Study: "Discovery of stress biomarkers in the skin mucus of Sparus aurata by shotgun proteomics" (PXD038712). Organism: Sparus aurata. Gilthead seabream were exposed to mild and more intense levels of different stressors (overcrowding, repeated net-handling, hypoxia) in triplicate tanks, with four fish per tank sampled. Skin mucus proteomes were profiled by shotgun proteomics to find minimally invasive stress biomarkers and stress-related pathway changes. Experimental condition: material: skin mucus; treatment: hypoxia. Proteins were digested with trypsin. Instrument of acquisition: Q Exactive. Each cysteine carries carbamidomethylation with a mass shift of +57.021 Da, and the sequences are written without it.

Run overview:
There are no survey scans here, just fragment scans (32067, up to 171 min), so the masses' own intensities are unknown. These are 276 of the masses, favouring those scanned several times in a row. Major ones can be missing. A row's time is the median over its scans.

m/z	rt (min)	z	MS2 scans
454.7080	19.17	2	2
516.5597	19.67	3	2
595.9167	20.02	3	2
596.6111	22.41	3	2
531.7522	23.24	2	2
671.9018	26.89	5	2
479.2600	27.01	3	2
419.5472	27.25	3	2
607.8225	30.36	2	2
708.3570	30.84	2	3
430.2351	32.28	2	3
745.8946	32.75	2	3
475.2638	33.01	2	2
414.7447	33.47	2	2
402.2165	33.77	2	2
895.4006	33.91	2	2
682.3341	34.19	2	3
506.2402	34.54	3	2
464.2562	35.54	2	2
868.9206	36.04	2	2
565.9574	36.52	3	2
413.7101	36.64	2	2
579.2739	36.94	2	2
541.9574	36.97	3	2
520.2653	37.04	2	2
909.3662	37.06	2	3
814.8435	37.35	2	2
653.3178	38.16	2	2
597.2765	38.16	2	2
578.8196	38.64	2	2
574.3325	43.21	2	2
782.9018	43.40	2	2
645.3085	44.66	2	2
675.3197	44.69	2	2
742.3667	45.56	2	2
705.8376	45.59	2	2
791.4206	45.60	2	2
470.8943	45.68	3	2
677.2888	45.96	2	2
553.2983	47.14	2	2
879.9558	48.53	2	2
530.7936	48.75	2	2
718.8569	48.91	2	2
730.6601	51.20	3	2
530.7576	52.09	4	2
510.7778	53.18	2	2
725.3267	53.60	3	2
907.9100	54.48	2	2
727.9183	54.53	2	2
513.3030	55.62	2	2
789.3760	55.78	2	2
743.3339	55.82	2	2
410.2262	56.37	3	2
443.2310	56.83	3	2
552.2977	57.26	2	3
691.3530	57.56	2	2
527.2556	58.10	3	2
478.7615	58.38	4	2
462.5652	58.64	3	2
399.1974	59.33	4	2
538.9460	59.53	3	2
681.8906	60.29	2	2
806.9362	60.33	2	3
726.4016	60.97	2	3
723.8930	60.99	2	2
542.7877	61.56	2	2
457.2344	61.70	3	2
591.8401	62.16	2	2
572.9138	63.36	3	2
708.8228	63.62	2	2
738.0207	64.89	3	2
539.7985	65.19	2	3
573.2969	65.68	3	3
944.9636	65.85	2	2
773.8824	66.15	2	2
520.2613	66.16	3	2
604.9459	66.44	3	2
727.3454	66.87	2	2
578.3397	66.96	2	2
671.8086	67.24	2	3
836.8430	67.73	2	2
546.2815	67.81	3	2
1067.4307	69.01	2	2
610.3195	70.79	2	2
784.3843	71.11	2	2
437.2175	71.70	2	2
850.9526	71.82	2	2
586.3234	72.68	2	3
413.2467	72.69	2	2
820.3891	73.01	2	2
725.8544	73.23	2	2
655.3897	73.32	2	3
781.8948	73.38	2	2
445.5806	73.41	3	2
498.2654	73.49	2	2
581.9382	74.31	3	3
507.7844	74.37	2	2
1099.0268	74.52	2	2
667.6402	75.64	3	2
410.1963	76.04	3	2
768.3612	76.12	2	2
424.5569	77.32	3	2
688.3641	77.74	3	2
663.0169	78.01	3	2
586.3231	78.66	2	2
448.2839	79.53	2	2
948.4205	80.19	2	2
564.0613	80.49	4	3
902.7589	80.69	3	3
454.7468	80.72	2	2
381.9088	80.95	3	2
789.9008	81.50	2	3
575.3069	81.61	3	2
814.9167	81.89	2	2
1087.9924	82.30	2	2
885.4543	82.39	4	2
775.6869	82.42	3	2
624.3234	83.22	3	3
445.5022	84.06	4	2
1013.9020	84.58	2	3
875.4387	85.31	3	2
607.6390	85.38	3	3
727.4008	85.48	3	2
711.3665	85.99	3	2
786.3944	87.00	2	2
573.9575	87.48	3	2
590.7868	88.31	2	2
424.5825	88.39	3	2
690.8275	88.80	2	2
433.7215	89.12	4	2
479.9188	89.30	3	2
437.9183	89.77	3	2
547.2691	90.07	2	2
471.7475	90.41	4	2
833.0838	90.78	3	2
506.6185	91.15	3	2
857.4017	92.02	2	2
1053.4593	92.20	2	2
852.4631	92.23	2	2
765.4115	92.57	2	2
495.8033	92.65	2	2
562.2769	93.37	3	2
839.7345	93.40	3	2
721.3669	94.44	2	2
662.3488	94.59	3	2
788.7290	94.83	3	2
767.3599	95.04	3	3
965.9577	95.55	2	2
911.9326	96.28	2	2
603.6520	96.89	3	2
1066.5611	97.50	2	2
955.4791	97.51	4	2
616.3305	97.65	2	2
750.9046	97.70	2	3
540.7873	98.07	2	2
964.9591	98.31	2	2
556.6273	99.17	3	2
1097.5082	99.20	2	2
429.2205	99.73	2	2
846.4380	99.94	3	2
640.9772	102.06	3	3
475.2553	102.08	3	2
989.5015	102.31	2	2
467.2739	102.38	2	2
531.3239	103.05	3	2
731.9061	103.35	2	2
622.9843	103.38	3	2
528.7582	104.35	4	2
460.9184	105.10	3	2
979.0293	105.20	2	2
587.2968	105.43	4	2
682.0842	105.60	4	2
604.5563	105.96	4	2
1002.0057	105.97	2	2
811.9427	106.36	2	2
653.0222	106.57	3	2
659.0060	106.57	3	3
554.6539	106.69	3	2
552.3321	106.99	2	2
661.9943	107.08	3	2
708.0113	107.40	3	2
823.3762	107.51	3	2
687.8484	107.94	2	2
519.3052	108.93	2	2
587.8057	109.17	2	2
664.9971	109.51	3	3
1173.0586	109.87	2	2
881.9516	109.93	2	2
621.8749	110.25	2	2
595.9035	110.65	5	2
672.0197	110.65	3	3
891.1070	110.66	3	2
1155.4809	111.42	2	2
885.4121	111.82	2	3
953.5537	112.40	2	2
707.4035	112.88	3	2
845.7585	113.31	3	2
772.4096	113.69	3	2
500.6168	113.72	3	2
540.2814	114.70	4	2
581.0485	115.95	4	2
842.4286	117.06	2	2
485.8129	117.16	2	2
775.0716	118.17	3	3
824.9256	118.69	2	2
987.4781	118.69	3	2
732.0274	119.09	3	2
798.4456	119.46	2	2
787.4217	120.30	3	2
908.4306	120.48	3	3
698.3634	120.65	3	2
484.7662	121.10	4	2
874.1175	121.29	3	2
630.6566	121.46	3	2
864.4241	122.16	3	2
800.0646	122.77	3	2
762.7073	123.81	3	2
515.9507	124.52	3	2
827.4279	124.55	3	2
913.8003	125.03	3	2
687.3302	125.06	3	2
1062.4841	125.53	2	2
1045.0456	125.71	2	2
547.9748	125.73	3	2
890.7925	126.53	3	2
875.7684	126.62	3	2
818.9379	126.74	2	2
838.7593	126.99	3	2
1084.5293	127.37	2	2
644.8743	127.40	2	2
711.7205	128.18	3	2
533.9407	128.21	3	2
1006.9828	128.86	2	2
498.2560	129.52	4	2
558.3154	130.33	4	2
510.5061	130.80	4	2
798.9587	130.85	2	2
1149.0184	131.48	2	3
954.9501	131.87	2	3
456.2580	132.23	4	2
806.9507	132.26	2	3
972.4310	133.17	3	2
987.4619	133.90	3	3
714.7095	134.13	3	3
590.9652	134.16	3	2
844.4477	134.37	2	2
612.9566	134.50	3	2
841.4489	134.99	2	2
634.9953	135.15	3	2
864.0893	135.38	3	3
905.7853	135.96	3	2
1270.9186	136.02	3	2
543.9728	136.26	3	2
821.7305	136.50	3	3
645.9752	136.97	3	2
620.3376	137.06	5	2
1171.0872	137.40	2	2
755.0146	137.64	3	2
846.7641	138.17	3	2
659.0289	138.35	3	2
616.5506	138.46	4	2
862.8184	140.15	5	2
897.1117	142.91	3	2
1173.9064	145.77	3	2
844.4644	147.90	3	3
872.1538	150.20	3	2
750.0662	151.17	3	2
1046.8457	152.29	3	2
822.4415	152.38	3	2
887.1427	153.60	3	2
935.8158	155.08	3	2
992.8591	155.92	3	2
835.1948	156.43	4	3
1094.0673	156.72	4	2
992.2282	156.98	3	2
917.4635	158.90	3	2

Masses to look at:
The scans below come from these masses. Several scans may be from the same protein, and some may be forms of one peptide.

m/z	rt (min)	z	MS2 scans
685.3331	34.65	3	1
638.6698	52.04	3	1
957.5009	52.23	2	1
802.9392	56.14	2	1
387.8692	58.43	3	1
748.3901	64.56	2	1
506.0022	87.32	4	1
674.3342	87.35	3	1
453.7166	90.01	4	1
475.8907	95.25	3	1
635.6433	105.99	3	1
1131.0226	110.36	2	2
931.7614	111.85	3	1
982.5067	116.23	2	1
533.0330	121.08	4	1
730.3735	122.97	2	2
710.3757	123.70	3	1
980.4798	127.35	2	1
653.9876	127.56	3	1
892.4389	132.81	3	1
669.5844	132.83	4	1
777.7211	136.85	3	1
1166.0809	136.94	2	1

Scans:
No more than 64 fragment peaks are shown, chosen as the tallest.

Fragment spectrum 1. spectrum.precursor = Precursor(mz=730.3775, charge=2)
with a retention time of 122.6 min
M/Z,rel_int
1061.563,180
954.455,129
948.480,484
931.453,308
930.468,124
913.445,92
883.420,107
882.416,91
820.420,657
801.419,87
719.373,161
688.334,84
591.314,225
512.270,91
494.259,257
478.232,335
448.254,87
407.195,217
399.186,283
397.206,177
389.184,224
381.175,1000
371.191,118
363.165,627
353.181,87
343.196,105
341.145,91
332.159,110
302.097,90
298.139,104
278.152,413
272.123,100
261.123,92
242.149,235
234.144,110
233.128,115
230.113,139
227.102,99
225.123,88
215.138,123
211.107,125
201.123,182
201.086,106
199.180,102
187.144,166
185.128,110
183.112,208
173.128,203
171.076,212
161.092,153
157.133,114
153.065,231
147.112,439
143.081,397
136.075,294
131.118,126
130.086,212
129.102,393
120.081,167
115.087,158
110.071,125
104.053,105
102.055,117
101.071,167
Candidate: (pyro)-QVSTLQTQLAEMK
Confidence: near certain
Competing matches: nothing close
Ions assigned:
y1 +K	147.112
y2 +M	278.152
y3 +E	407.195
y4 +A	478.232
y5 +L	591.314
y6 +Q	719.373
y7 +T	820.420
y8 +Q	948.480
y9 +L	1061.563
b2 +(pyro)-QV	211.107
b3 +S	298.139
b4 +T	399.186
b5 +L	512.270
y1-H2O	129.102
y1-NH3	130.086
y2-NH3	261.123
y3-H2O	389.184
y8-H2O	930.468
y8-NH3	931.453
b4-H2O	381.175
b5-H2O	494.259
a2	183.112
a4	371.191
LA-CO internal	157.133
LA internal	185.128
TL-CO internal	187.144
AE internal	201.086
TL internal	215.138
QT internal	230.113
LQ internal	242.149
TLQ internal	343.196
Imm-Q	101.071
Imm-E	102.055
Imm-M	104.053

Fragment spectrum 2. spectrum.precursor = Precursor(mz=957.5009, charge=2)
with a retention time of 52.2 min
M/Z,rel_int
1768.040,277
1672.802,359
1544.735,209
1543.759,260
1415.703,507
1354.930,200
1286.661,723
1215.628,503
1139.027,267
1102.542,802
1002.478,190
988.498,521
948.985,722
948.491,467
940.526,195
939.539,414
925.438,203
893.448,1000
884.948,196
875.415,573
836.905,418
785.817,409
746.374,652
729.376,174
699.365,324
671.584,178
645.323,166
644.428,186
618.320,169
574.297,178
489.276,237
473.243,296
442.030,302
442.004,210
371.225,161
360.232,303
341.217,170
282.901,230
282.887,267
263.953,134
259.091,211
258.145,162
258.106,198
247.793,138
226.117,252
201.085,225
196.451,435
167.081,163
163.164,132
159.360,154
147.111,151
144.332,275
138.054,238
Candidate: KLEQEALNLEGAEEGRK
Confidence: near certain
Competing matches: nothing close
Ions assigned:
y1 +K	147.111
y3 +GR	360.232
y4 +E	489.276
y5 +E	618.320
y7 +GA	746.374
y8 +E	875.415
y9 +L	988.498
y10 +N	1102.542
y11 +L	1215.628
y12 +A	1286.661
y13 +E	1415.703
y14 +Q	1543.759
y15 +E	1672.802
y15²⁺	836.905
y16²⁺ +L	893.448
b3 +KLE	371.225
b6 +QEA	699.365
precursor-H2O²⁺	948.491
precursor-NH3²⁺	948.985
EA internal	201.085
EQ internal	258.106
EE internal	259.091
LNL internal	341.217

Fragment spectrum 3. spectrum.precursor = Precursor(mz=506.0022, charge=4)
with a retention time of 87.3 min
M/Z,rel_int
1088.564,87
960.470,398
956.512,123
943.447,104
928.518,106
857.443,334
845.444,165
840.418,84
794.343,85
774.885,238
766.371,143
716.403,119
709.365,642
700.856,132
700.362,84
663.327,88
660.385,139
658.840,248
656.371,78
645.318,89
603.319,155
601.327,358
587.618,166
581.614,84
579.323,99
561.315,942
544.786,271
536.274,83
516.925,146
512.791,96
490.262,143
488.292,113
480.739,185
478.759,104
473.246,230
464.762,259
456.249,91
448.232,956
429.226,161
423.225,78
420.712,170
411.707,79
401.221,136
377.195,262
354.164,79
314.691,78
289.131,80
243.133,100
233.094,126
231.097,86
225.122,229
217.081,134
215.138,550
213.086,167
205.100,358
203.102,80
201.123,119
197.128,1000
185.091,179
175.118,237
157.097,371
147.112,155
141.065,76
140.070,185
Candidate: ELETMTDLKDELDRANK
Confidence: near certain
Competing matches: nothing close
Ions assigned:
y1 +K	147.112
y4 +RAN	488.292
y5 +D	603.319
y6 +L	716.403
y7 +E	845.444
y7²⁺	423.225
y8 +D	960.470
y8²⁺	480.739
y9 +K	1088.564
y9²⁺	544.786
y10²⁺ +L	601.327
y10³⁺	401.221
y11²⁺ +D	658.840
y12²⁺ +T	709.365
y12³⁺	473.246
y13²⁺ +M	774.885
y13³⁺	516.925
b2 +EL	243.133
b15³⁺	587.618
y8-NH3	943.447
y9-NH3²⁺	536.274
y12-H2O²⁺	700.362
y12-NH3²⁺	700.856
y13-NH3²⁺	766.371
b2-H2O	225.122
b3-H2O	354.164
a2	215.138
ET-CO internal	203.102
TM-CO internal	205.100
ET-H2O internal	213.086
TD internal	217.081
ET internal	231.097
TM internal	233.094
Probably mixed in: KREELSNVLAAMR (3+), giving y1 175.118, y3 377.195, y4 448.232, y5 561.315, b5 656.371, y6 660.385, b7 857.443, b8 956.512

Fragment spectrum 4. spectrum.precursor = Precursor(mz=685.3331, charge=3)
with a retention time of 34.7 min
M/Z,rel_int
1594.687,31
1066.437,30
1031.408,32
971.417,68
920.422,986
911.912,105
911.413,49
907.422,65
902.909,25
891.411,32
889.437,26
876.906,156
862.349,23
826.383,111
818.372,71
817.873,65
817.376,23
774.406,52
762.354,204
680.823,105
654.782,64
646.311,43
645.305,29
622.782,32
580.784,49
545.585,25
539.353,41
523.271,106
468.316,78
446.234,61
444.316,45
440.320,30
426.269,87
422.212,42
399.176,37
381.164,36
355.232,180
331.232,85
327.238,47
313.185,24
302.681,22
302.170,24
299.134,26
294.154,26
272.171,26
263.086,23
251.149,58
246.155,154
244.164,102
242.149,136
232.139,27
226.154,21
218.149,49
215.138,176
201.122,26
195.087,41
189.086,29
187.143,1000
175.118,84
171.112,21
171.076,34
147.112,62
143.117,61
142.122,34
Candidate: TISTQYAEDRDKAEAEAR
Confidence: near certain
Competing matches: nothing close
Ions assigned:
y1 +R	175.118
y2 +A	246.155
y4 +AE	446.234
y6 +AE	646.311
y7 +K	774.406
y8 +D	889.437
y9²⁺ +R	523.271
y10²⁺ +D	580.784
y11²⁺ +E	645.305
y12²⁺ +A	680.823
y13²⁺ +Y	762.354
y14²⁺ +Q	826.383
y15²⁺ +T	876.906
y16²⁺ +S	920.422
b2 +TI	215.138
b3 +S	302.170
y14-H2O²⁺	817.376
y14-NH3²⁺	817.873
y16-H2O²⁺	911.413
y16-NH3²⁺	911.912
a2	187.143
ST-H2O internal	171.076
ST internal	189.086
IS internal	201.122
y14-NH3²⁺+i	818.372

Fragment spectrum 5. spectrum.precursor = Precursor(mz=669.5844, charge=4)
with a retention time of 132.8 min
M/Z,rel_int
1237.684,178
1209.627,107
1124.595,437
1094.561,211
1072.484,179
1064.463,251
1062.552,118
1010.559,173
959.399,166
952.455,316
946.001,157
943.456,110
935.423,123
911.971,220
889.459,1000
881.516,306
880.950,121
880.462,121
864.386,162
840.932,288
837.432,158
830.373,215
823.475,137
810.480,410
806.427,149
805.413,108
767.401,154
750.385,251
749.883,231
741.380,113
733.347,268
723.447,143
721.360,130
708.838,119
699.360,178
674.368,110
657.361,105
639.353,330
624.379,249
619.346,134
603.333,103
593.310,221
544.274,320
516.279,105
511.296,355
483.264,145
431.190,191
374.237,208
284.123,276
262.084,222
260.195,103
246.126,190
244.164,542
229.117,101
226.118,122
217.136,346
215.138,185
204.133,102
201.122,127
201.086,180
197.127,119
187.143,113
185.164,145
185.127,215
Candidate: FNKVEDMAELTCLNEASVLHNLK
Confidence: near certain
Competing matches: nothing close
Ions assigned:
y2 +LK	260.195
y3 +N	374.237
y4 +H	511.296
y5 +L	624.379
y6 +V	723.447
y7 +S	810.480
y8 +A	881.516
y9 +E	1010.559
y10 +N	1124.595
y11 +L	1237.684
y11²⁺	619.346
y12²⁺ +C	699.360
y13²⁺ +T	749.883
y14²⁺ +L	806.427
b6	733.347
b7 +M	864.386
b8 +A	935.423
b9 +E	1064.463
y13²⁺+i	750.385

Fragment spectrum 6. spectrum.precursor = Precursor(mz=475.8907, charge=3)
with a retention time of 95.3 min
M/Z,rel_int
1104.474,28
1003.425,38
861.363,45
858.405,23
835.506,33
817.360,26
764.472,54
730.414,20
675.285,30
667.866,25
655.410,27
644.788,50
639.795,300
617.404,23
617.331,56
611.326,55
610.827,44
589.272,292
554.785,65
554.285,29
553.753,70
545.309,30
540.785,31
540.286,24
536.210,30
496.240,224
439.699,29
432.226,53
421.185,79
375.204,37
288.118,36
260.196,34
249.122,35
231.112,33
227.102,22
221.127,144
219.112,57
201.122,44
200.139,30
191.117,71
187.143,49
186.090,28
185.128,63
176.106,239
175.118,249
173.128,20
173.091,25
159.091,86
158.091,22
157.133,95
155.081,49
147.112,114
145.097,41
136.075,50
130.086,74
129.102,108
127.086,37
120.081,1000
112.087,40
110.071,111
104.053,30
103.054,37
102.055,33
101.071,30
Candidate: FTADLWRDMDR
Confidence: near certain
Competing matches: nothing close
Ions assigned:
y1 +R	175.118
y3 +MD	421.185
y4 +D	536.210
y6²⁺ +WR	439.699
y7²⁺ +L	496.240
y8²⁺ +D	553.753
y9²⁺ +A	589.272
y10²⁺ +T	639.795
b2 +FT	249.122
y1-NH3	158.091
y5-NH3	675.285
y6-NH3	861.363
b2-H2O	231.112
a2	221.127
TA-CO internal	145.097
TA-H2O internal	155.081
TA internal	173.091
TAD internal	288.118
Imm-M	104.053
Imm-R-NH3	112.087
Imm-F	120.081
Imm-W	159.091

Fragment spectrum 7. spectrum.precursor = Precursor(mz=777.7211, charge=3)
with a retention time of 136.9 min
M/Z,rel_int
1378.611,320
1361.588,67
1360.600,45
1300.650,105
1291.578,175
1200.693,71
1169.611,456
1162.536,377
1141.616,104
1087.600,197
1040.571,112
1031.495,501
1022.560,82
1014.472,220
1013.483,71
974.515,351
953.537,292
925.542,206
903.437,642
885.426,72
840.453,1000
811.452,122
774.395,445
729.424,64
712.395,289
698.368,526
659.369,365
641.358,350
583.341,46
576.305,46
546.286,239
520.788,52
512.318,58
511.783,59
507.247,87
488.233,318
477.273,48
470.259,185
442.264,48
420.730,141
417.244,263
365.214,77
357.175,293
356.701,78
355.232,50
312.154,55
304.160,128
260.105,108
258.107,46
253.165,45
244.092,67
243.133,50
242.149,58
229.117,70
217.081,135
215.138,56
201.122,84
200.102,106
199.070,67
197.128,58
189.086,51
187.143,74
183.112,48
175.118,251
Candidate: IRELEAQISEMQEDLELER
Confidence: near certain
Competing matches: nothing close
Ions assigned:
y1 +R	175.118
y2 +E	304.160
y3 +L	417.244
y4 +E	546.286
y5 +L	659.369
y6 +D	774.395
y7 +E	903.437
y8 +Q	1031.495
y9 +M	1162.536
y10 +E	1291.578
y11 +S	1378.611
b4	512.318
b5 +E	641.358
b6 +A	712.395
b6²⁺	356.701
b7 +Q	840.453
b7²⁺	420.730
b8 +I	953.537
b8²⁺	477.273
b9 +S	1040.571
b9²⁺	520.788
b10 +E	1169.611
b11 +M	1300.650
y7-H2O	885.426
y8-H2O	1013.483
y8-NH3	1014.472
y8-H2O²⁺	507.247
y11-H2O	1360.600
y11-NH3	1361.588
b2-NH3	253.165
b9-H2O	1022.560
b9-H2O²⁺	511.783
b10-H2O²⁺	576.305
a8	925.542
a10	1141.616
IS-H2O internal	183.112
SE-CO internal	189.086
SE-H2O internal	199.070
AQ internal	200.102
IS internal	201.122
EL-CO internal	215.138
SE internal	217.081
DL internal	229.117
QI internal	242.149
EL internal	243.133
QE internal	258.107
MQ internal	260.105

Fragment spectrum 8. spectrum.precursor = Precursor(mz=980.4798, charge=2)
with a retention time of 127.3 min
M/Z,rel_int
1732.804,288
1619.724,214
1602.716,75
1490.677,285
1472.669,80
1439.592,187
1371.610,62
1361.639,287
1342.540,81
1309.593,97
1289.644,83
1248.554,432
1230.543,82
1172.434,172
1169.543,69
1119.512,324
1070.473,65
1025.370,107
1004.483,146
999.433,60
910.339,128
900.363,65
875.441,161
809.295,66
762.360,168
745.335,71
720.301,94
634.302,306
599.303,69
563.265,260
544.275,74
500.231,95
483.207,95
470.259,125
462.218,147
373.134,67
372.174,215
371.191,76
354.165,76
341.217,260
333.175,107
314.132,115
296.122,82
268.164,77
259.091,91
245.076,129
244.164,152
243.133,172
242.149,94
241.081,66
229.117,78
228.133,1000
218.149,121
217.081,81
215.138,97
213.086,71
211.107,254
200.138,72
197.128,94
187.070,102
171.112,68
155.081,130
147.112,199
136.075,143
Candidate: VQLEELEDELQATEDAK
Confidence: very likely
Competing matches: nothing close
Ions assigned:
y1 +K	147.112
y2 +A	218.149
y3 +D	333.175
y4 +E	462.218
y5 +T	563.265
y6 +A	634.302
y7 +Q	762.360
y8 +L	875.441
y9 +E	1004.483
y10 +D	1119.512
y11 +E	1248.554
y12 +L	1361.639
y13 +E	1490.677
y14 +E	1619.724
y15 +L	1732.804
b2 +VQ	228.133
b3 +L	341.217
b4 +E	470.259
b5 +E	599.303
y7-NH3	745.335
y11-H2O	1230.543
y13-H2O	1472.669
b2-NH3	211.107
a2	200.138
DA internal	187.070
LE-CO internal	215.138
ED-CO internal	217.081
EE-H2O internal	241.081
QL internal	242.149
LE internal	243.133
ED internal	245.076
EE internal	259.091
LEE-H2O internal	354.165
QLE internal	371.191
LEE internal	372.174
QLEE internal	500.231

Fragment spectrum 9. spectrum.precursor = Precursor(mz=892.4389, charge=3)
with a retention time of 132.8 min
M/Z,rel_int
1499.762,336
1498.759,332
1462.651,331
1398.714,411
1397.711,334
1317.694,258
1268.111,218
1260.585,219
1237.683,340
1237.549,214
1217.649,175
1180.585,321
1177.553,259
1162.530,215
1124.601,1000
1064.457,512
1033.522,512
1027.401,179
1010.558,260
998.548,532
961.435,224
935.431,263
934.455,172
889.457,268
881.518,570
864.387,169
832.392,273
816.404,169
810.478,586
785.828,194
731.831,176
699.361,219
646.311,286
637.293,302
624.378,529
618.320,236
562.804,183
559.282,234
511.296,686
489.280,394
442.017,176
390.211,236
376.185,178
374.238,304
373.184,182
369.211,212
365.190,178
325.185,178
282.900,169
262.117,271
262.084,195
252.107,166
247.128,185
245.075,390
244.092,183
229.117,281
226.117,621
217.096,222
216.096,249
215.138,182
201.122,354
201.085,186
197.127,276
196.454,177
Same neutral mass as scan 5, at another charge and at about the same time. Recurring here: scan 5's y4, y5, y7, y8, y9, y10, y11 and y12²⁺.
Candidate: FNKVEDMAELTCLNEASVLHNLK
Confidence: very likely
Competing matches: nothing close
Ions assigned:
y3 +NLK	374.238
y4 +H	511.296
y5 +L	624.378
y7 +SV	810.478
y8 +A	881.518
y9 +E	1010.558
y10 +N	1124.601
y10²⁺	562.804
y11 +L	1237.683
y12 +C	1397.711
y12²⁺	699.361
y13 +T	1498.759
b2 +FN	262.117
b3 +K	390.211
b4 +V	489.280
b5 +E	618.320
b7 +DM	864.387
b8 +A	935.431
b9 +E	1064.457
b10 +L	1177.553
b3-NH3	373.184
b11-H2O	1260.585
LT-H2O internal	197.127
AE internal	201.085
VE-CO internal	201.122
LT internal	215.138
VE internal	229.117
NE internal	244.092
ED internal	245.075
HN internal	252.107
TC internal	262.084
LHN internal	365.190
y12+i	1398.714
y13+i	1499.762
Probably mixed in: NTHGPGMSMNWPQFEEWSPEASR (3+), giving b2 216.096, y5 559.282, y6 646.311, y7 832.392, y8 961.435, b10 1027.401, y10 1237.549, y12 1462.651

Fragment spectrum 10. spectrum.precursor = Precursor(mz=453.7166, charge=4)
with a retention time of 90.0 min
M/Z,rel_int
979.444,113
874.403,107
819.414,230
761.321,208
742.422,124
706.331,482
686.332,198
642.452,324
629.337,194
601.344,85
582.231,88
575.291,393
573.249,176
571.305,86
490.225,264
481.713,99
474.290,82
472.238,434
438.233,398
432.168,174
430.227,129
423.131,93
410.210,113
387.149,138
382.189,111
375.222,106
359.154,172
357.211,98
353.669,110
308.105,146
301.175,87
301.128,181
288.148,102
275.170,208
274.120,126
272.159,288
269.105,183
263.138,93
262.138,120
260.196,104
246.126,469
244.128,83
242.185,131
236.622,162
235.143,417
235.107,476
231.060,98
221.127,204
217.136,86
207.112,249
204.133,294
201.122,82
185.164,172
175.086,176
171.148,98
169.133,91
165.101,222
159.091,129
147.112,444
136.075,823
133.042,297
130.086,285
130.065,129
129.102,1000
Candidate: LKDDVDFCIMHYAGK
Confidence: near certain
Competing matches: nothing close
Ions assigned:
y1 +K	147.112
y2 +G	204.133
y3 +A	275.170
y4 +Y	438.233
y5 +H	575.291
y5²⁺	288.148
y6 +M	706.331
y6²⁺	353.669
y7 +I	819.414
y7²⁺	410.210
y8 +C	979.444
y8²⁺	490.225
b2 +LK	242.185
b3 +D	357.211
b4 +D	472.238
b4²⁺	236.622
b5 +V	571.305
b6 +D	686.332
y1-H2O	129.102
y1-NH3	130.086
y8-NH3²⁺	481.713
YA-CO internal	207.112
DD internal	231.060
YA internal	235.107
KD internal	244.128
CI-CO internal	246.126
MH internal	269.105
CI internal	274.120
HY internal	301.128
FC internal	308.105
KDD internal	359.154
IMH internal	382.189
DFC internal	423.131
MHY internal	432.168
Imm-C(cam)	133.042
Imm-Y	136.075
Probably mixed in: LDRPFLVVICEHSTK (4+), giving b5 629.337, b6 742.422, y6 761.321, y7 874.403

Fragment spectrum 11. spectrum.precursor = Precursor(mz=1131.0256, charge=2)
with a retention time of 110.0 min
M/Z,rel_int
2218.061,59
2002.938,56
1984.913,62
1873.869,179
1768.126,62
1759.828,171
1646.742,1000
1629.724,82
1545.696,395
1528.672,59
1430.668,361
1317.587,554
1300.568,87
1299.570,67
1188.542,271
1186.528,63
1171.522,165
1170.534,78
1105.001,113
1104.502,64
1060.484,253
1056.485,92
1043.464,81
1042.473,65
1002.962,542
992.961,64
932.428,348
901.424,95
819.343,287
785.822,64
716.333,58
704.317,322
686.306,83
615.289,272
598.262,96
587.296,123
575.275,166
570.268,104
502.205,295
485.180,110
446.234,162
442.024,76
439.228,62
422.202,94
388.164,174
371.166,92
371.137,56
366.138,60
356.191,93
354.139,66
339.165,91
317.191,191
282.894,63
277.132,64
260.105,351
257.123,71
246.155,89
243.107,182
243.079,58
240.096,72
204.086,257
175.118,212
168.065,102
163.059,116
Candidate: MQQNITDLEQQLDEEEAAR
Confidence: near certain
Competing matches: nothing close
Ions assigned:
y1 +R	175.118
y2 +A	246.155
y3 +A	317.191
y4 +E	446.234
y5 +E	575.275
y6 +E	704.317
y7 +D	819.343
y8 +L	932.428
y9 +Q	1060.484
y10 +Q	1188.542
y11 +E	1317.587
y12 +L	1430.668
y13 +D	1545.696
y14 +T	1646.742
y15 +I	1759.828
y16 +N	1873.869
b2 +MQ	260.105
b3 +Q	388.164
b4 +N	502.205
b5 +I	615.289
b6 +T	716.333
y6-H2O	686.306
y9-H2O	1042.473
y9-NH3	1043.464
y10-H2O	1170.534
y10-NH3	1171.522
y11-H2O	1299.570
y11-NH3	1300.568
y13-NH3	1528.672
y14-NH3	1629.724
y17-NH3	1984.913
y17-NH3²⁺	992.961
y18-H2O²⁺	1056.485
b2-NH3	243.079
b3-NH3	371.137
b4-NH3	485.180
b5-NH3	598.262
a5	587.296
QN internal	243.107
QQ internal	257.123
QNI internal	356.191
QQN internal	371.166

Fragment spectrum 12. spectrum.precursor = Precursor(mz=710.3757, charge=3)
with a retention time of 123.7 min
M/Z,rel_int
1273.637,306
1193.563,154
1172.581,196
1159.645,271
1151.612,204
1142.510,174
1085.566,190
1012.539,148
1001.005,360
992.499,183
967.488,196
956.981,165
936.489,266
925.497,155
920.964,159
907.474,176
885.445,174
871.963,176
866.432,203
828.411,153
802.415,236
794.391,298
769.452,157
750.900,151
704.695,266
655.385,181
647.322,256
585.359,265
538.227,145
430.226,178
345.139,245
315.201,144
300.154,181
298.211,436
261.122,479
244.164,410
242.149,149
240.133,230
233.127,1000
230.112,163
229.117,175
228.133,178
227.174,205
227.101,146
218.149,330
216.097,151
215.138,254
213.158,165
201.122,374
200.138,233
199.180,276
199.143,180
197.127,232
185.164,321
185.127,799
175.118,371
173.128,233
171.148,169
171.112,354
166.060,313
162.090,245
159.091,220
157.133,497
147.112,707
Candidate: KEEELQAALTRIEEEAAAK
Confidence: near certain
Competing matches: nothing close
Ions assigned:
y1 +K	147.112
y2 +A	218.149
y14²⁺	750.900
y16²⁺ +EL	871.963
y17²⁺ +E	936.489
y18²⁺ +E	1001.005
b7	828.411
b15²⁺	885.445
b16²⁺ +A	920.964
y2-H2O	200.138
y2-NH3	201.122
y18-NH3²⁺	992.499
b2-H2O	240.133
precursor-NH3³⁺	704.695

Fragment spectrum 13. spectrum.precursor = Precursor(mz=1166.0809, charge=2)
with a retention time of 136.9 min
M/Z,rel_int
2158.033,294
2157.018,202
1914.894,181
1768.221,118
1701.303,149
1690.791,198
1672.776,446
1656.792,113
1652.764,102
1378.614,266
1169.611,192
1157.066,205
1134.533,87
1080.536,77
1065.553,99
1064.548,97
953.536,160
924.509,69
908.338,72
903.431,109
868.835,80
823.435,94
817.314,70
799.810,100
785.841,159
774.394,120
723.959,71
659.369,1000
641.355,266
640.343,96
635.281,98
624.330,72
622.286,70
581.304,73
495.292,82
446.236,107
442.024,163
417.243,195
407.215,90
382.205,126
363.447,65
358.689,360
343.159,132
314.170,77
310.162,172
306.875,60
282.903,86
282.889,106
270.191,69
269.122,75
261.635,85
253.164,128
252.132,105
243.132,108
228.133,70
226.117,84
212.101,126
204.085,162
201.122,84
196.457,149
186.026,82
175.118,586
The same neutral mass as scan 7, in a different charge state and at about the same time. Recurring here: that scan's b8, b10, y1, y3, y5, y6, y7 and y11.
Candidate: IRELEAQISEMQEDLELER
Confidence: near certain
Competing matches: nothing close
Ions assigned:
y1 +R	175.118
y3 +LE	417.243
y5 +LE	659.369
y6 +D	774.394
y7 +E	903.431
y11	1378.614
y14 +AQI	1690.791
b2 +IR	270.191
b5 +ELE	641.355
b8 +AQI	953.536
b10 +SE	1169.611
b14	1672.776
b16 +LE	1914.894
b18 +LE	2157.018
b2-NH3	253.164
b3-NH3	382.205
b4-NH3	495.292
b5-NH3	624.330
b7-NH3	823.435
precursor-H2O²⁺	1157.066
IS internal	201.122
EL internal	243.132
LEA internal	314.170
b18+i	2158.033

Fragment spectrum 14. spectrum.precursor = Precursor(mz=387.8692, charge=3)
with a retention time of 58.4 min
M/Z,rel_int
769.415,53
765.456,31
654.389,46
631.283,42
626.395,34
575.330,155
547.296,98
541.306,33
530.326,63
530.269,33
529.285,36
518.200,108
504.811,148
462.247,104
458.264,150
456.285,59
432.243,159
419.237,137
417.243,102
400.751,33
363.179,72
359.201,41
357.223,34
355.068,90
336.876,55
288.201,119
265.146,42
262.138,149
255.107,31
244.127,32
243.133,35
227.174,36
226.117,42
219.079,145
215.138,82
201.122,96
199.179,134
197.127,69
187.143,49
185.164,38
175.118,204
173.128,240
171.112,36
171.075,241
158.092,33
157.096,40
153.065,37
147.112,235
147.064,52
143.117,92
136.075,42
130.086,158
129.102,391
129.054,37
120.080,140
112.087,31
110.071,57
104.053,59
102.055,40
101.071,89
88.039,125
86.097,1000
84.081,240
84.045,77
Candidate: DMDRIVGLDK
Confidence: near certain
Competing matches: nothing close
Ions assigned:
y1 +K	147.112
y2 +D	262.138
y4 +GL	432.243
y7²⁺ +RIV	400.751
y8²⁺ +D	458.264
b4	518.200
b5 +I	631.283
y1-H2O	129.102
y1-NH3	130.086
y2-H2O	244.127
a1	88.039
a2	219.079
Imm-K-NH3	84.081
Imm-L/I	86.097
Imm-M	104.053
Imm-R-NH3	112.087

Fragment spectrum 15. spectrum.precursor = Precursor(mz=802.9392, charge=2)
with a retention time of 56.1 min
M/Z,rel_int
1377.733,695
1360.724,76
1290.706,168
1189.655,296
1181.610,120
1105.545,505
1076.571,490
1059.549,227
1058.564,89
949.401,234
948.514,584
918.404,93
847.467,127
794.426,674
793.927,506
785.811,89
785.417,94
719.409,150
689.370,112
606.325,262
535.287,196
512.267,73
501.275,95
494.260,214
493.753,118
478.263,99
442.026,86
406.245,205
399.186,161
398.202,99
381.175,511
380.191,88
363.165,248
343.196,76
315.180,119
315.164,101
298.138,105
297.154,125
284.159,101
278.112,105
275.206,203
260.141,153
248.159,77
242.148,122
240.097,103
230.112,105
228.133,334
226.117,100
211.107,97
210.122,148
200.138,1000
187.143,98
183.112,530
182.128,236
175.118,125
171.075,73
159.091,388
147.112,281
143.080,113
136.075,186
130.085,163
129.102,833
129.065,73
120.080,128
Candidate: QVSTLQTQLAEMKK
Confidence: near certain
Competing matches: nothing close
Ions assigned:
y1 +K	147.112
y2 +K	275.206
y3 +M	406.245
y4 +E	535.287
y5 +A	606.325
y6 +L	719.409
y7 +Q	847.467
y8 +T	948.514
y9 +Q	1076.571
y10 +L	1189.655
y11 +T	1290.706
y12 +S	1377.733
y12²⁺	689.370
b2 +QV	228.133
b3 +S	315.164
y1-H2O	129.102
y1-NH3	130.085
y9-H2O	1058.564
y9-NH3	1059.549
b2-H2O	210.122
b2-NH3	211.107
b3-H2O	297.154
b3-NH3	298.138
b4-H2O	398.202
b4-NH3	399.186
b5-NH3	512.267
b11-H2O	1181.610
a2	200.138
precursor-H2O²⁺	793.927
precursor-NH3²⁺	794.426
QT internal	230.112
LQ internal	242.148
MK internal	260.141
TLQ internal	343.196

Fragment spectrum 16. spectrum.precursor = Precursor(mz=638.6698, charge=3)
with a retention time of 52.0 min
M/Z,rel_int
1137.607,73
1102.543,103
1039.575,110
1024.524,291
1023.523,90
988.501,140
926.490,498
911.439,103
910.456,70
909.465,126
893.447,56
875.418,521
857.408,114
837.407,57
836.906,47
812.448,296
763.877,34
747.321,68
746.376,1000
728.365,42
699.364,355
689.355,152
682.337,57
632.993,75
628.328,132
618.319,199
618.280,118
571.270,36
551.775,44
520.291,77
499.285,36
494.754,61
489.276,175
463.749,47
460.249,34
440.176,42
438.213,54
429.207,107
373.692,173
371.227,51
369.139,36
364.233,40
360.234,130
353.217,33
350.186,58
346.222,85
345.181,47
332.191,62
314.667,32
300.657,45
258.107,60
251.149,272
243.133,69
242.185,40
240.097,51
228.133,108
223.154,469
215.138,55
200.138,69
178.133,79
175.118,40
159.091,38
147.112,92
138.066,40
Same neutral mass as scan 2, in a different charge state and at about the same time. The peaks in common include that scan's y4, y5, y7, y8, y9, y10, y15²⁺ and y16²⁺.
Candidate: KLEQEALNLEGAEEGRK
Confidence: near certain
Competing matches: nothing close
Ions assigned:
y1 +K	147.112
y3 +GR	360.234
y4 +E	489.276
y5 +E	618.319
y6 +A	689.355
y6²⁺	345.181
y7 +G	746.376
y7²⁺	373.692
y8 +E	875.418
y8²⁺	438.213
y9 +L	988.501
y9²⁺	494.754
y10 +N	1102.543
y10²⁺	551.775
y15²⁺	836.906
y16²⁺ +L	893.447
b2 +KL	242.185
b3 +E	371.227
b4 +Q	499.285
b5 +E	628.328
b5²⁺	314.667
b6 +A	699.364
b6²⁺	350.186
b7 +L	812.448
b8 +N	926.490
b8²⁺	463.749
b9 +L	1039.575
b9²⁺	520.291
y5-H2O²⁺	300.657
y7-H2O	728.365
y8-H2O	857.408
y8-H2O²⁺	429.207
y14-NH3²⁺	763.877
b3-H2O	353.217
b6-NH3	682.337
b8-NH3	909.465
precursor-NH3³⁺	632.993
LN-CO internal	200.138
LE-CO internal	215.138
LN internal	228.133
EQ-H2O internal	240.097
LE internal	243.133
EQ internal	258.107
y15²⁺+i	837.407
Probably mixed in: HIIYTWQGQK (2+), giving b2 251.149, y3 332.191, b3 364.233, y4 460.249, y8 1023.523

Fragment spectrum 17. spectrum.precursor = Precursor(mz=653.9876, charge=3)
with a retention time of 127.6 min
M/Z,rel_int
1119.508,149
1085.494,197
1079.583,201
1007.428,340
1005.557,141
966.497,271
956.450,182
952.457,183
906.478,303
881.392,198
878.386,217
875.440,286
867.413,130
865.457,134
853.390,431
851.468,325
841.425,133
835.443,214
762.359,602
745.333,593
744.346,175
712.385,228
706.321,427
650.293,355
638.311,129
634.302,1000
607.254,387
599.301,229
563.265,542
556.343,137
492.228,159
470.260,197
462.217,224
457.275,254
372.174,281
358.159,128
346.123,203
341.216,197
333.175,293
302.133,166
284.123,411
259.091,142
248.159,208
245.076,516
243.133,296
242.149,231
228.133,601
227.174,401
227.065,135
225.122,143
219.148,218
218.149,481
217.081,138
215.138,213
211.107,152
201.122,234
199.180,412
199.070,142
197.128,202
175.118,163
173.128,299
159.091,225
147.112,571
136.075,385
The same neutral mass as scan 8, at another charge and at about the same time. The peaks in common include scan 8's y2, y3, y4, y5, y6, y7, y8 and y10.
Candidate: VQLEELEDELQATEDAK
Confidence: near certain
Competing matches: nothing close
Ions assigned:
y1 +K	147.112
y2 +A	218.149
y3 +D	333.175
y4 +E	462.217
y5 +T	563.265
y6 +A	634.302
y7 +Q	762.359
y8 +L	875.440
y10 +DE	1119.508
b2 +VQ	228.133
b3 +L	341.216
b4 +E	470.260
b5 +E	599.301
b6 +L	712.385
b7 +E	841.425
b8 +D	956.450
b9 +E	1085.494
y2-NH3	201.122
y7-H2O	744.346
y7-NH3	745.333
b2-NH3	211.107
LE-CO internal	215.138
ED-CO internal	217.081
LE-H2O internal	225.122
ED-H2O internal	227.065
QL internal	242.149
LE internal	243.133
ED internal	245.076
EE internal	259.091
ATE-H2O internal	284.123
ATE internal	302.133
TED internal	346.123
LED internal	358.159
LEE internal	372.174
Probably mixed in: KFMQDPMEVFVDDETK (3+), giving y2 248.159, y4 492.228, y5 607.254, b5 650.293, y6 706.321, y7 853.390, b7 878.386, y8 952.457, b8 1007.428

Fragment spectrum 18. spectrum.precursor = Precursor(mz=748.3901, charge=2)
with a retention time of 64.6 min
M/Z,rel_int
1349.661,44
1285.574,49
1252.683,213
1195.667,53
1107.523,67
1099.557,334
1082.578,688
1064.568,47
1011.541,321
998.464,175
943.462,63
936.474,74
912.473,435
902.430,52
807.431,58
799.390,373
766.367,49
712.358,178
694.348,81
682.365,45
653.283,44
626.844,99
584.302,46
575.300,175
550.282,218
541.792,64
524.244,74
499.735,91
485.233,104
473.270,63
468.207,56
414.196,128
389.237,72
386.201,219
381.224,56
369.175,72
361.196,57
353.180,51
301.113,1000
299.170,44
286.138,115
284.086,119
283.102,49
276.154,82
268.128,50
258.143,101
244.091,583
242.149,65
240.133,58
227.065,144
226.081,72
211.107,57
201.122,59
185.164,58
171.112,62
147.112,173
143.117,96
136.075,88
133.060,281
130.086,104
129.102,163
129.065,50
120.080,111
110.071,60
Candidate: DQGIAVLSHGELEK
Confidence: near certain
Competing matches: nothing close
Ions assigned:
y1 +K	147.112
y2 +E	276.154
y3 +L	389.237
y5 +GE	575.300
y6 +H	712.358
y7 +S	799.390
y8 +L	912.473
y9 +V	1011.541
y10 +A	1082.578
y10²⁺	541.792
y11 +I	1195.667
y12 +G	1252.683
y12²⁺	626.844
b2 +DQ	244.091
b3 +G	301.113
b4 +I	414.196
b5 +A	485.233
b6 +V	584.302
b13	1349.661
y1-H2O	129.102
y1-NH3	130.086
y2-H2O	258.143
y6-H2O	694.348
y10-H2O	1064.568
y13-NH3²⁺	682.365
b2-H2O	226.081
b2-NH3	227.065
b3-H2O	283.102
b3-NH3	284.086
b5-NH3	468.207
a4	386.201
GI-CO internal	143.117
GI internal	171.112
LS internal	201.122
GIA internal	242.149
QGI internal	299.170
Imm-H	110.071

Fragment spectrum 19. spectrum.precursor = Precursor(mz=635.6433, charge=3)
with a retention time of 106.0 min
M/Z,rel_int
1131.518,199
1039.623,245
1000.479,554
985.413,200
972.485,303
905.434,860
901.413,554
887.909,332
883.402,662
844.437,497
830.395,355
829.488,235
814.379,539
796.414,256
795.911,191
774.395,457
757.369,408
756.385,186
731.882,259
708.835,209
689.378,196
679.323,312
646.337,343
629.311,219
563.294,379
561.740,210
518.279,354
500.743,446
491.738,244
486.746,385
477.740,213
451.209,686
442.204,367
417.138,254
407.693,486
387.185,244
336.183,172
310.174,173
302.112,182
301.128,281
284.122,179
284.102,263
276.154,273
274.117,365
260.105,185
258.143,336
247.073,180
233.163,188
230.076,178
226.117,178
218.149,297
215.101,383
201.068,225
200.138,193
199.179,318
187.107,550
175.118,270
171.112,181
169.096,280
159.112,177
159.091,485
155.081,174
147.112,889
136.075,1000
Candidate: YHRELDSVMQQLEEK
Confidence: near certain
Competing matches: nothing close
Ions assigned:
y1 +K	147.112
y2 +E	276.154
y4 +LE	518.279
y5 +Q	646.337
y6 +Q	774.395
y7 +M	905.434
b2 +YH	301.128
b6	814.379
b6²⁺	407.693
b7 +S	901.413
b7²⁺	451.209
b8 +V	1000.479
b8²⁺	500.743
b9 +M	1131.518
y2-H2O	258.143
y3-H2O	387.185
y5-NH3	629.311
y6-H2O	756.385
y6-NH3	757.369
b7-H2O	883.402
b7-H2O²⁺	442.204
b8-H2O²⁺	491.738
a8	972.485
SV-CO internal	159.112
SV-H2O internal	169.096
SV internal	187.107
MQ internal	260.105
Imm-Y	136.075

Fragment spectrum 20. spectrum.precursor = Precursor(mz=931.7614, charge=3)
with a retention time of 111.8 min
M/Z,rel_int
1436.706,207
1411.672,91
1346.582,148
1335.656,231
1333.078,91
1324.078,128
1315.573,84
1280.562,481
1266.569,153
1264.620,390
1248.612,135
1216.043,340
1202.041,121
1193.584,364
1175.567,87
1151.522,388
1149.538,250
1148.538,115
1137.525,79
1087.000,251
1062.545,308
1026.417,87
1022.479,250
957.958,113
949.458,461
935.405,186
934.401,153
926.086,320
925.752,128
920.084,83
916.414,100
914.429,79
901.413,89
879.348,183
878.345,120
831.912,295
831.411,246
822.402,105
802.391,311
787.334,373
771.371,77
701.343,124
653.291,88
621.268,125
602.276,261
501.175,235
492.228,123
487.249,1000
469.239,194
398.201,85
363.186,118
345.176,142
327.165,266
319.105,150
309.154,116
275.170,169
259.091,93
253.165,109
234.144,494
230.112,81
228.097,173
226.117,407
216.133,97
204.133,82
Candidate: LRQMEEEQNNLREMLEEEEESK
Confidence: very likely
Competing matches: nothing close
Ions assigned:
y2 +SK	234.144
y3 +E	363.186
y4 +E	492.228
y5 +E	621.268
y7 +EE	879.348
b7	916.414
b12²⁺	771.371
b14²⁺ +EM	901.413
b15²⁺ +L	957.958
b16²⁺ +E	1022.479
b17²⁺ +E	1087.000
b18²⁺ +E	1151.522
b19²⁺ +E	1216.043
b20²⁺ +E	1280.562
b21²⁺ +S	1324.078
y2-H2O	216.133
y3-H2O	345.176
b2-NH3	253.165
b21-NH3²⁺	1315.573
precursor-H2O³⁺	925.752
precursor-NH3³⁺	926.086

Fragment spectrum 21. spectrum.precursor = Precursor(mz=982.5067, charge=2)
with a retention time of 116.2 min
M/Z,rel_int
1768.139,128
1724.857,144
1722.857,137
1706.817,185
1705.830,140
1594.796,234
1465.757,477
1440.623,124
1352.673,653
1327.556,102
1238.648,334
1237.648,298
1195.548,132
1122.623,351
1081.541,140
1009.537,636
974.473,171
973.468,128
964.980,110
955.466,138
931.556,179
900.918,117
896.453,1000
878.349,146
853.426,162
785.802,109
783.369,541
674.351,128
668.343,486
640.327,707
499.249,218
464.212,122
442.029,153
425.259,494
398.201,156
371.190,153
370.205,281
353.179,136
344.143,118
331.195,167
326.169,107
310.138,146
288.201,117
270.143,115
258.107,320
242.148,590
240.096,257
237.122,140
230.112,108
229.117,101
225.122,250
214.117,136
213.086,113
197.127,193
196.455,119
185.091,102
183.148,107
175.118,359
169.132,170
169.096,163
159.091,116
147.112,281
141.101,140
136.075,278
Candidate: LQQELDDLILDQDHLR
Confidence: near certain
Competing matches: nothing close
Ions assigned:
y1 +R	175.118
y2 +L	288.201
y3 +H	425.259
y5 +QD	668.343
y6 +D	783.369
y7 +L	896.453
y8 +I	1009.537
y9 +L	1122.623
y10 +D	1237.648
y11 +D	1352.673
y12 +L	1465.757
y13 +E	1594.796
y14 +Q	1722.857
b2 +LQ	242.148
b3 +Q	370.205
b4 +E	499.249
b8	955.466
y14-NH3	1705.830
y14-NH3²⁺	853.426
b2-NH3	225.122
b3-NH3	353.179
LD internal	229.117
QE-CO internal	230.112
QE-H2O internal	240.096
QE internal	258.107
LDD internal	344.143
QEL internal	371.190
y10+i	1238.648

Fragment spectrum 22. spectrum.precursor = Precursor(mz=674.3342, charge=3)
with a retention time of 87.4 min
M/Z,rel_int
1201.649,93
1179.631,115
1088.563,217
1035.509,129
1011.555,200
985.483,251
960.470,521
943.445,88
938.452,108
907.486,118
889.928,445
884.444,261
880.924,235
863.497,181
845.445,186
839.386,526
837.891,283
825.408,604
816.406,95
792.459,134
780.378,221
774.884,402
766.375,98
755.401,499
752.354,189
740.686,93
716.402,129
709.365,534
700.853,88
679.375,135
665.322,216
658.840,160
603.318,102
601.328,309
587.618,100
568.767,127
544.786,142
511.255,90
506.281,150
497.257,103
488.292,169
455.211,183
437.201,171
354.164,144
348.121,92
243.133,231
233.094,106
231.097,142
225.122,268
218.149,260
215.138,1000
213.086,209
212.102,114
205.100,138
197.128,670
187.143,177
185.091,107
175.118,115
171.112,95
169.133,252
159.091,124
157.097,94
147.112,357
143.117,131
Same neutral mass as scan 3, in a different charge state and at about the same time. Shared peaks include that scan's y7, y8, y9, y9²⁺, y10²⁺, y11²⁺, y12²⁺ and y13²⁺.
Candidate: ELETMTDLKDELDRANK
Confidence: near certain
Competing matches: nothing close
Ions assigned:
y1 +K	147.112
y4 +RAN	488.292
y5 +D	603.318
y6 +L	716.402
y7 +E	845.445
y8 +D	960.470
y9 +K	1088.563
y9²⁺	544.786
y10 +L	1201.649
y10²⁺	601.328
y11²⁺ +D	658.840
y12²⁺ +T	709.365
y13²⁺ +M	774.884
y14²⁺ +T	825.408
y15²⁺ +E	889.928
b2 +EL	243.133
b15²⁺	880.924
y8-NH3	943.445
y12-NH3²⁺	700.853
y13-NH3²⁺	766.375
y14-H2O²⁺	816.406
b2-H2O	225.122
b3-H2O	354.164
b4-H2O	455.211
a2	215.138
TM-CO internal	205.100
ET-H2O internal	213.086
ET internal	231.097
TM internal	233.094
MTD internal	348.121

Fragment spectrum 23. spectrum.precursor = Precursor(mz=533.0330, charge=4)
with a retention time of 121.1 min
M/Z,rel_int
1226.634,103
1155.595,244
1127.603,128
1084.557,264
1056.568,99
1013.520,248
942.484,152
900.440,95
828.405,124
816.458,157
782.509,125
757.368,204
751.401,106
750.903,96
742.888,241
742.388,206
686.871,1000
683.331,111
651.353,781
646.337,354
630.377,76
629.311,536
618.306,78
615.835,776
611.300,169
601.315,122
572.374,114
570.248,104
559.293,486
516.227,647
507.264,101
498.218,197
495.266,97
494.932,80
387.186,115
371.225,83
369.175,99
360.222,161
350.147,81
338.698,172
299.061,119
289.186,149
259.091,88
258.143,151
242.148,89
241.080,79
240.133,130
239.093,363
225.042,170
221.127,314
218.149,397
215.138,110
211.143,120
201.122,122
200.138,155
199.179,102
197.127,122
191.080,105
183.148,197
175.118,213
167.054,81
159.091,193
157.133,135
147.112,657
Same neutral mass as scan 12, at another charge, but 3 min earlier. Shared peaks include scan 12's b7, y1, y2 and y14²⁺.
Candidate: KEEELQAALTRIEEEAAAK
Confidence: near certain
Competing matches: nothing close
Ions assigned:
y1 +K	147.112
y2 +A	218.149
y3 +A	289.186
y4 +A	360.222
y6 +EE	618.306
y10²⁺	559.293
y11²⁺ +L	615.835
y12²⁺ +A	651.353
y13²⁺ +A	686.871
y14²⁺ +Q	750.903
b2 +KE	258.143
b3 +E	387.186
b4 +E	516.227
b5 +L	629.311
b6 +Q	757.368
b7 +A	828.405
y2-H2O	200.138
y2-NH3	201.122
y14-NH3²⁺	742.388
b2-H2O	240.133
b3-H2O	369.175
b4-H2O	498.218
b5-H2O	611.300
a5	601.315
LT-H2O internal	197.127
LT internal	215.138
EE-H2O internal	241.080
LQ internal	242.148
EE internal	259.091
y14-NH3²⁺+i	742.888
y14²⁺+i	751.401

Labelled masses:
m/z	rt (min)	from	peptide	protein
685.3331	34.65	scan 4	TISTQYAEDRDKAEAEAR	MYH9
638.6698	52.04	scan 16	KLEQEALNLEGAEEGRK	MYH9
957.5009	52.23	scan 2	KLEQEALNLEGAEEGRK	MYH9
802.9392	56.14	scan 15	QVSTLQTQLAEMKK	MYH9
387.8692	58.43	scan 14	DMDRIVGLDK	MYH9
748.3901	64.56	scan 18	DQGIAVLSHGELEK	MYH9
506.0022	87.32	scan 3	ELETMTDLKDELDRANK	MYH9
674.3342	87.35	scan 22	ELETMTDLKDELDRANK	MYH9
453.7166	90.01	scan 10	LKDDVDFCIMHYAGK	MYH9
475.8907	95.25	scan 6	FTADLWRDMDR	MYH9
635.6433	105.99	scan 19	YHRELDSVMQQLEEK	MYH9
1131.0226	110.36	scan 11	MQQNITDLEQQLDEEEAAR	MYH9
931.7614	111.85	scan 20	LRQMEEEQNNLREMLEEEEESK	MYH9
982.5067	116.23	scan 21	LQQELDDLILDQDHLR	MYH9
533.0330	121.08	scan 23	KEEELQAALTRIEEEAAAK	MYH9
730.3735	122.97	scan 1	(pyro)-QVSTLQTQLAEMK	MYH9
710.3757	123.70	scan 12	KEEELQAALTRIEEEAAAK	MYH9
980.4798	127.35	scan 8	VQLEELEDELQATEDAK	MYH9
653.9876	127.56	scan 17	VQLEELEDELQATEDAK	MYH9
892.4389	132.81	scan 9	FNKVEDMAELTCLNEASVLHNLK	MYH9
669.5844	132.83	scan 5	FNKVEDMAELTCLNEASVLHNLK	MYH9
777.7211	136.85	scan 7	IRELEAQISEMQEDLELER	MYH9
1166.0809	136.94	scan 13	IRELEAQISEMQEDLELER	MYH9

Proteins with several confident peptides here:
- Scans 1, 2, 3, 4, 5, 6, 7, 8, 9, 10, 11, 12, 13, 14, 15, 16, 17, 18, 19, 20, 21, 22 and 23: 17 peptides of Myosin-9 (MYH9, A0A671YFK1). These scans cover residues 78-100, 201-214, 567-581, 612-628, 945-963, 1085-1103, 1110-1128, 1335-1356, 1362-1392, 1394-1408, 1422-1437, 1459-1476, 1488-1504 and 1543-1559 of its 1960 residues.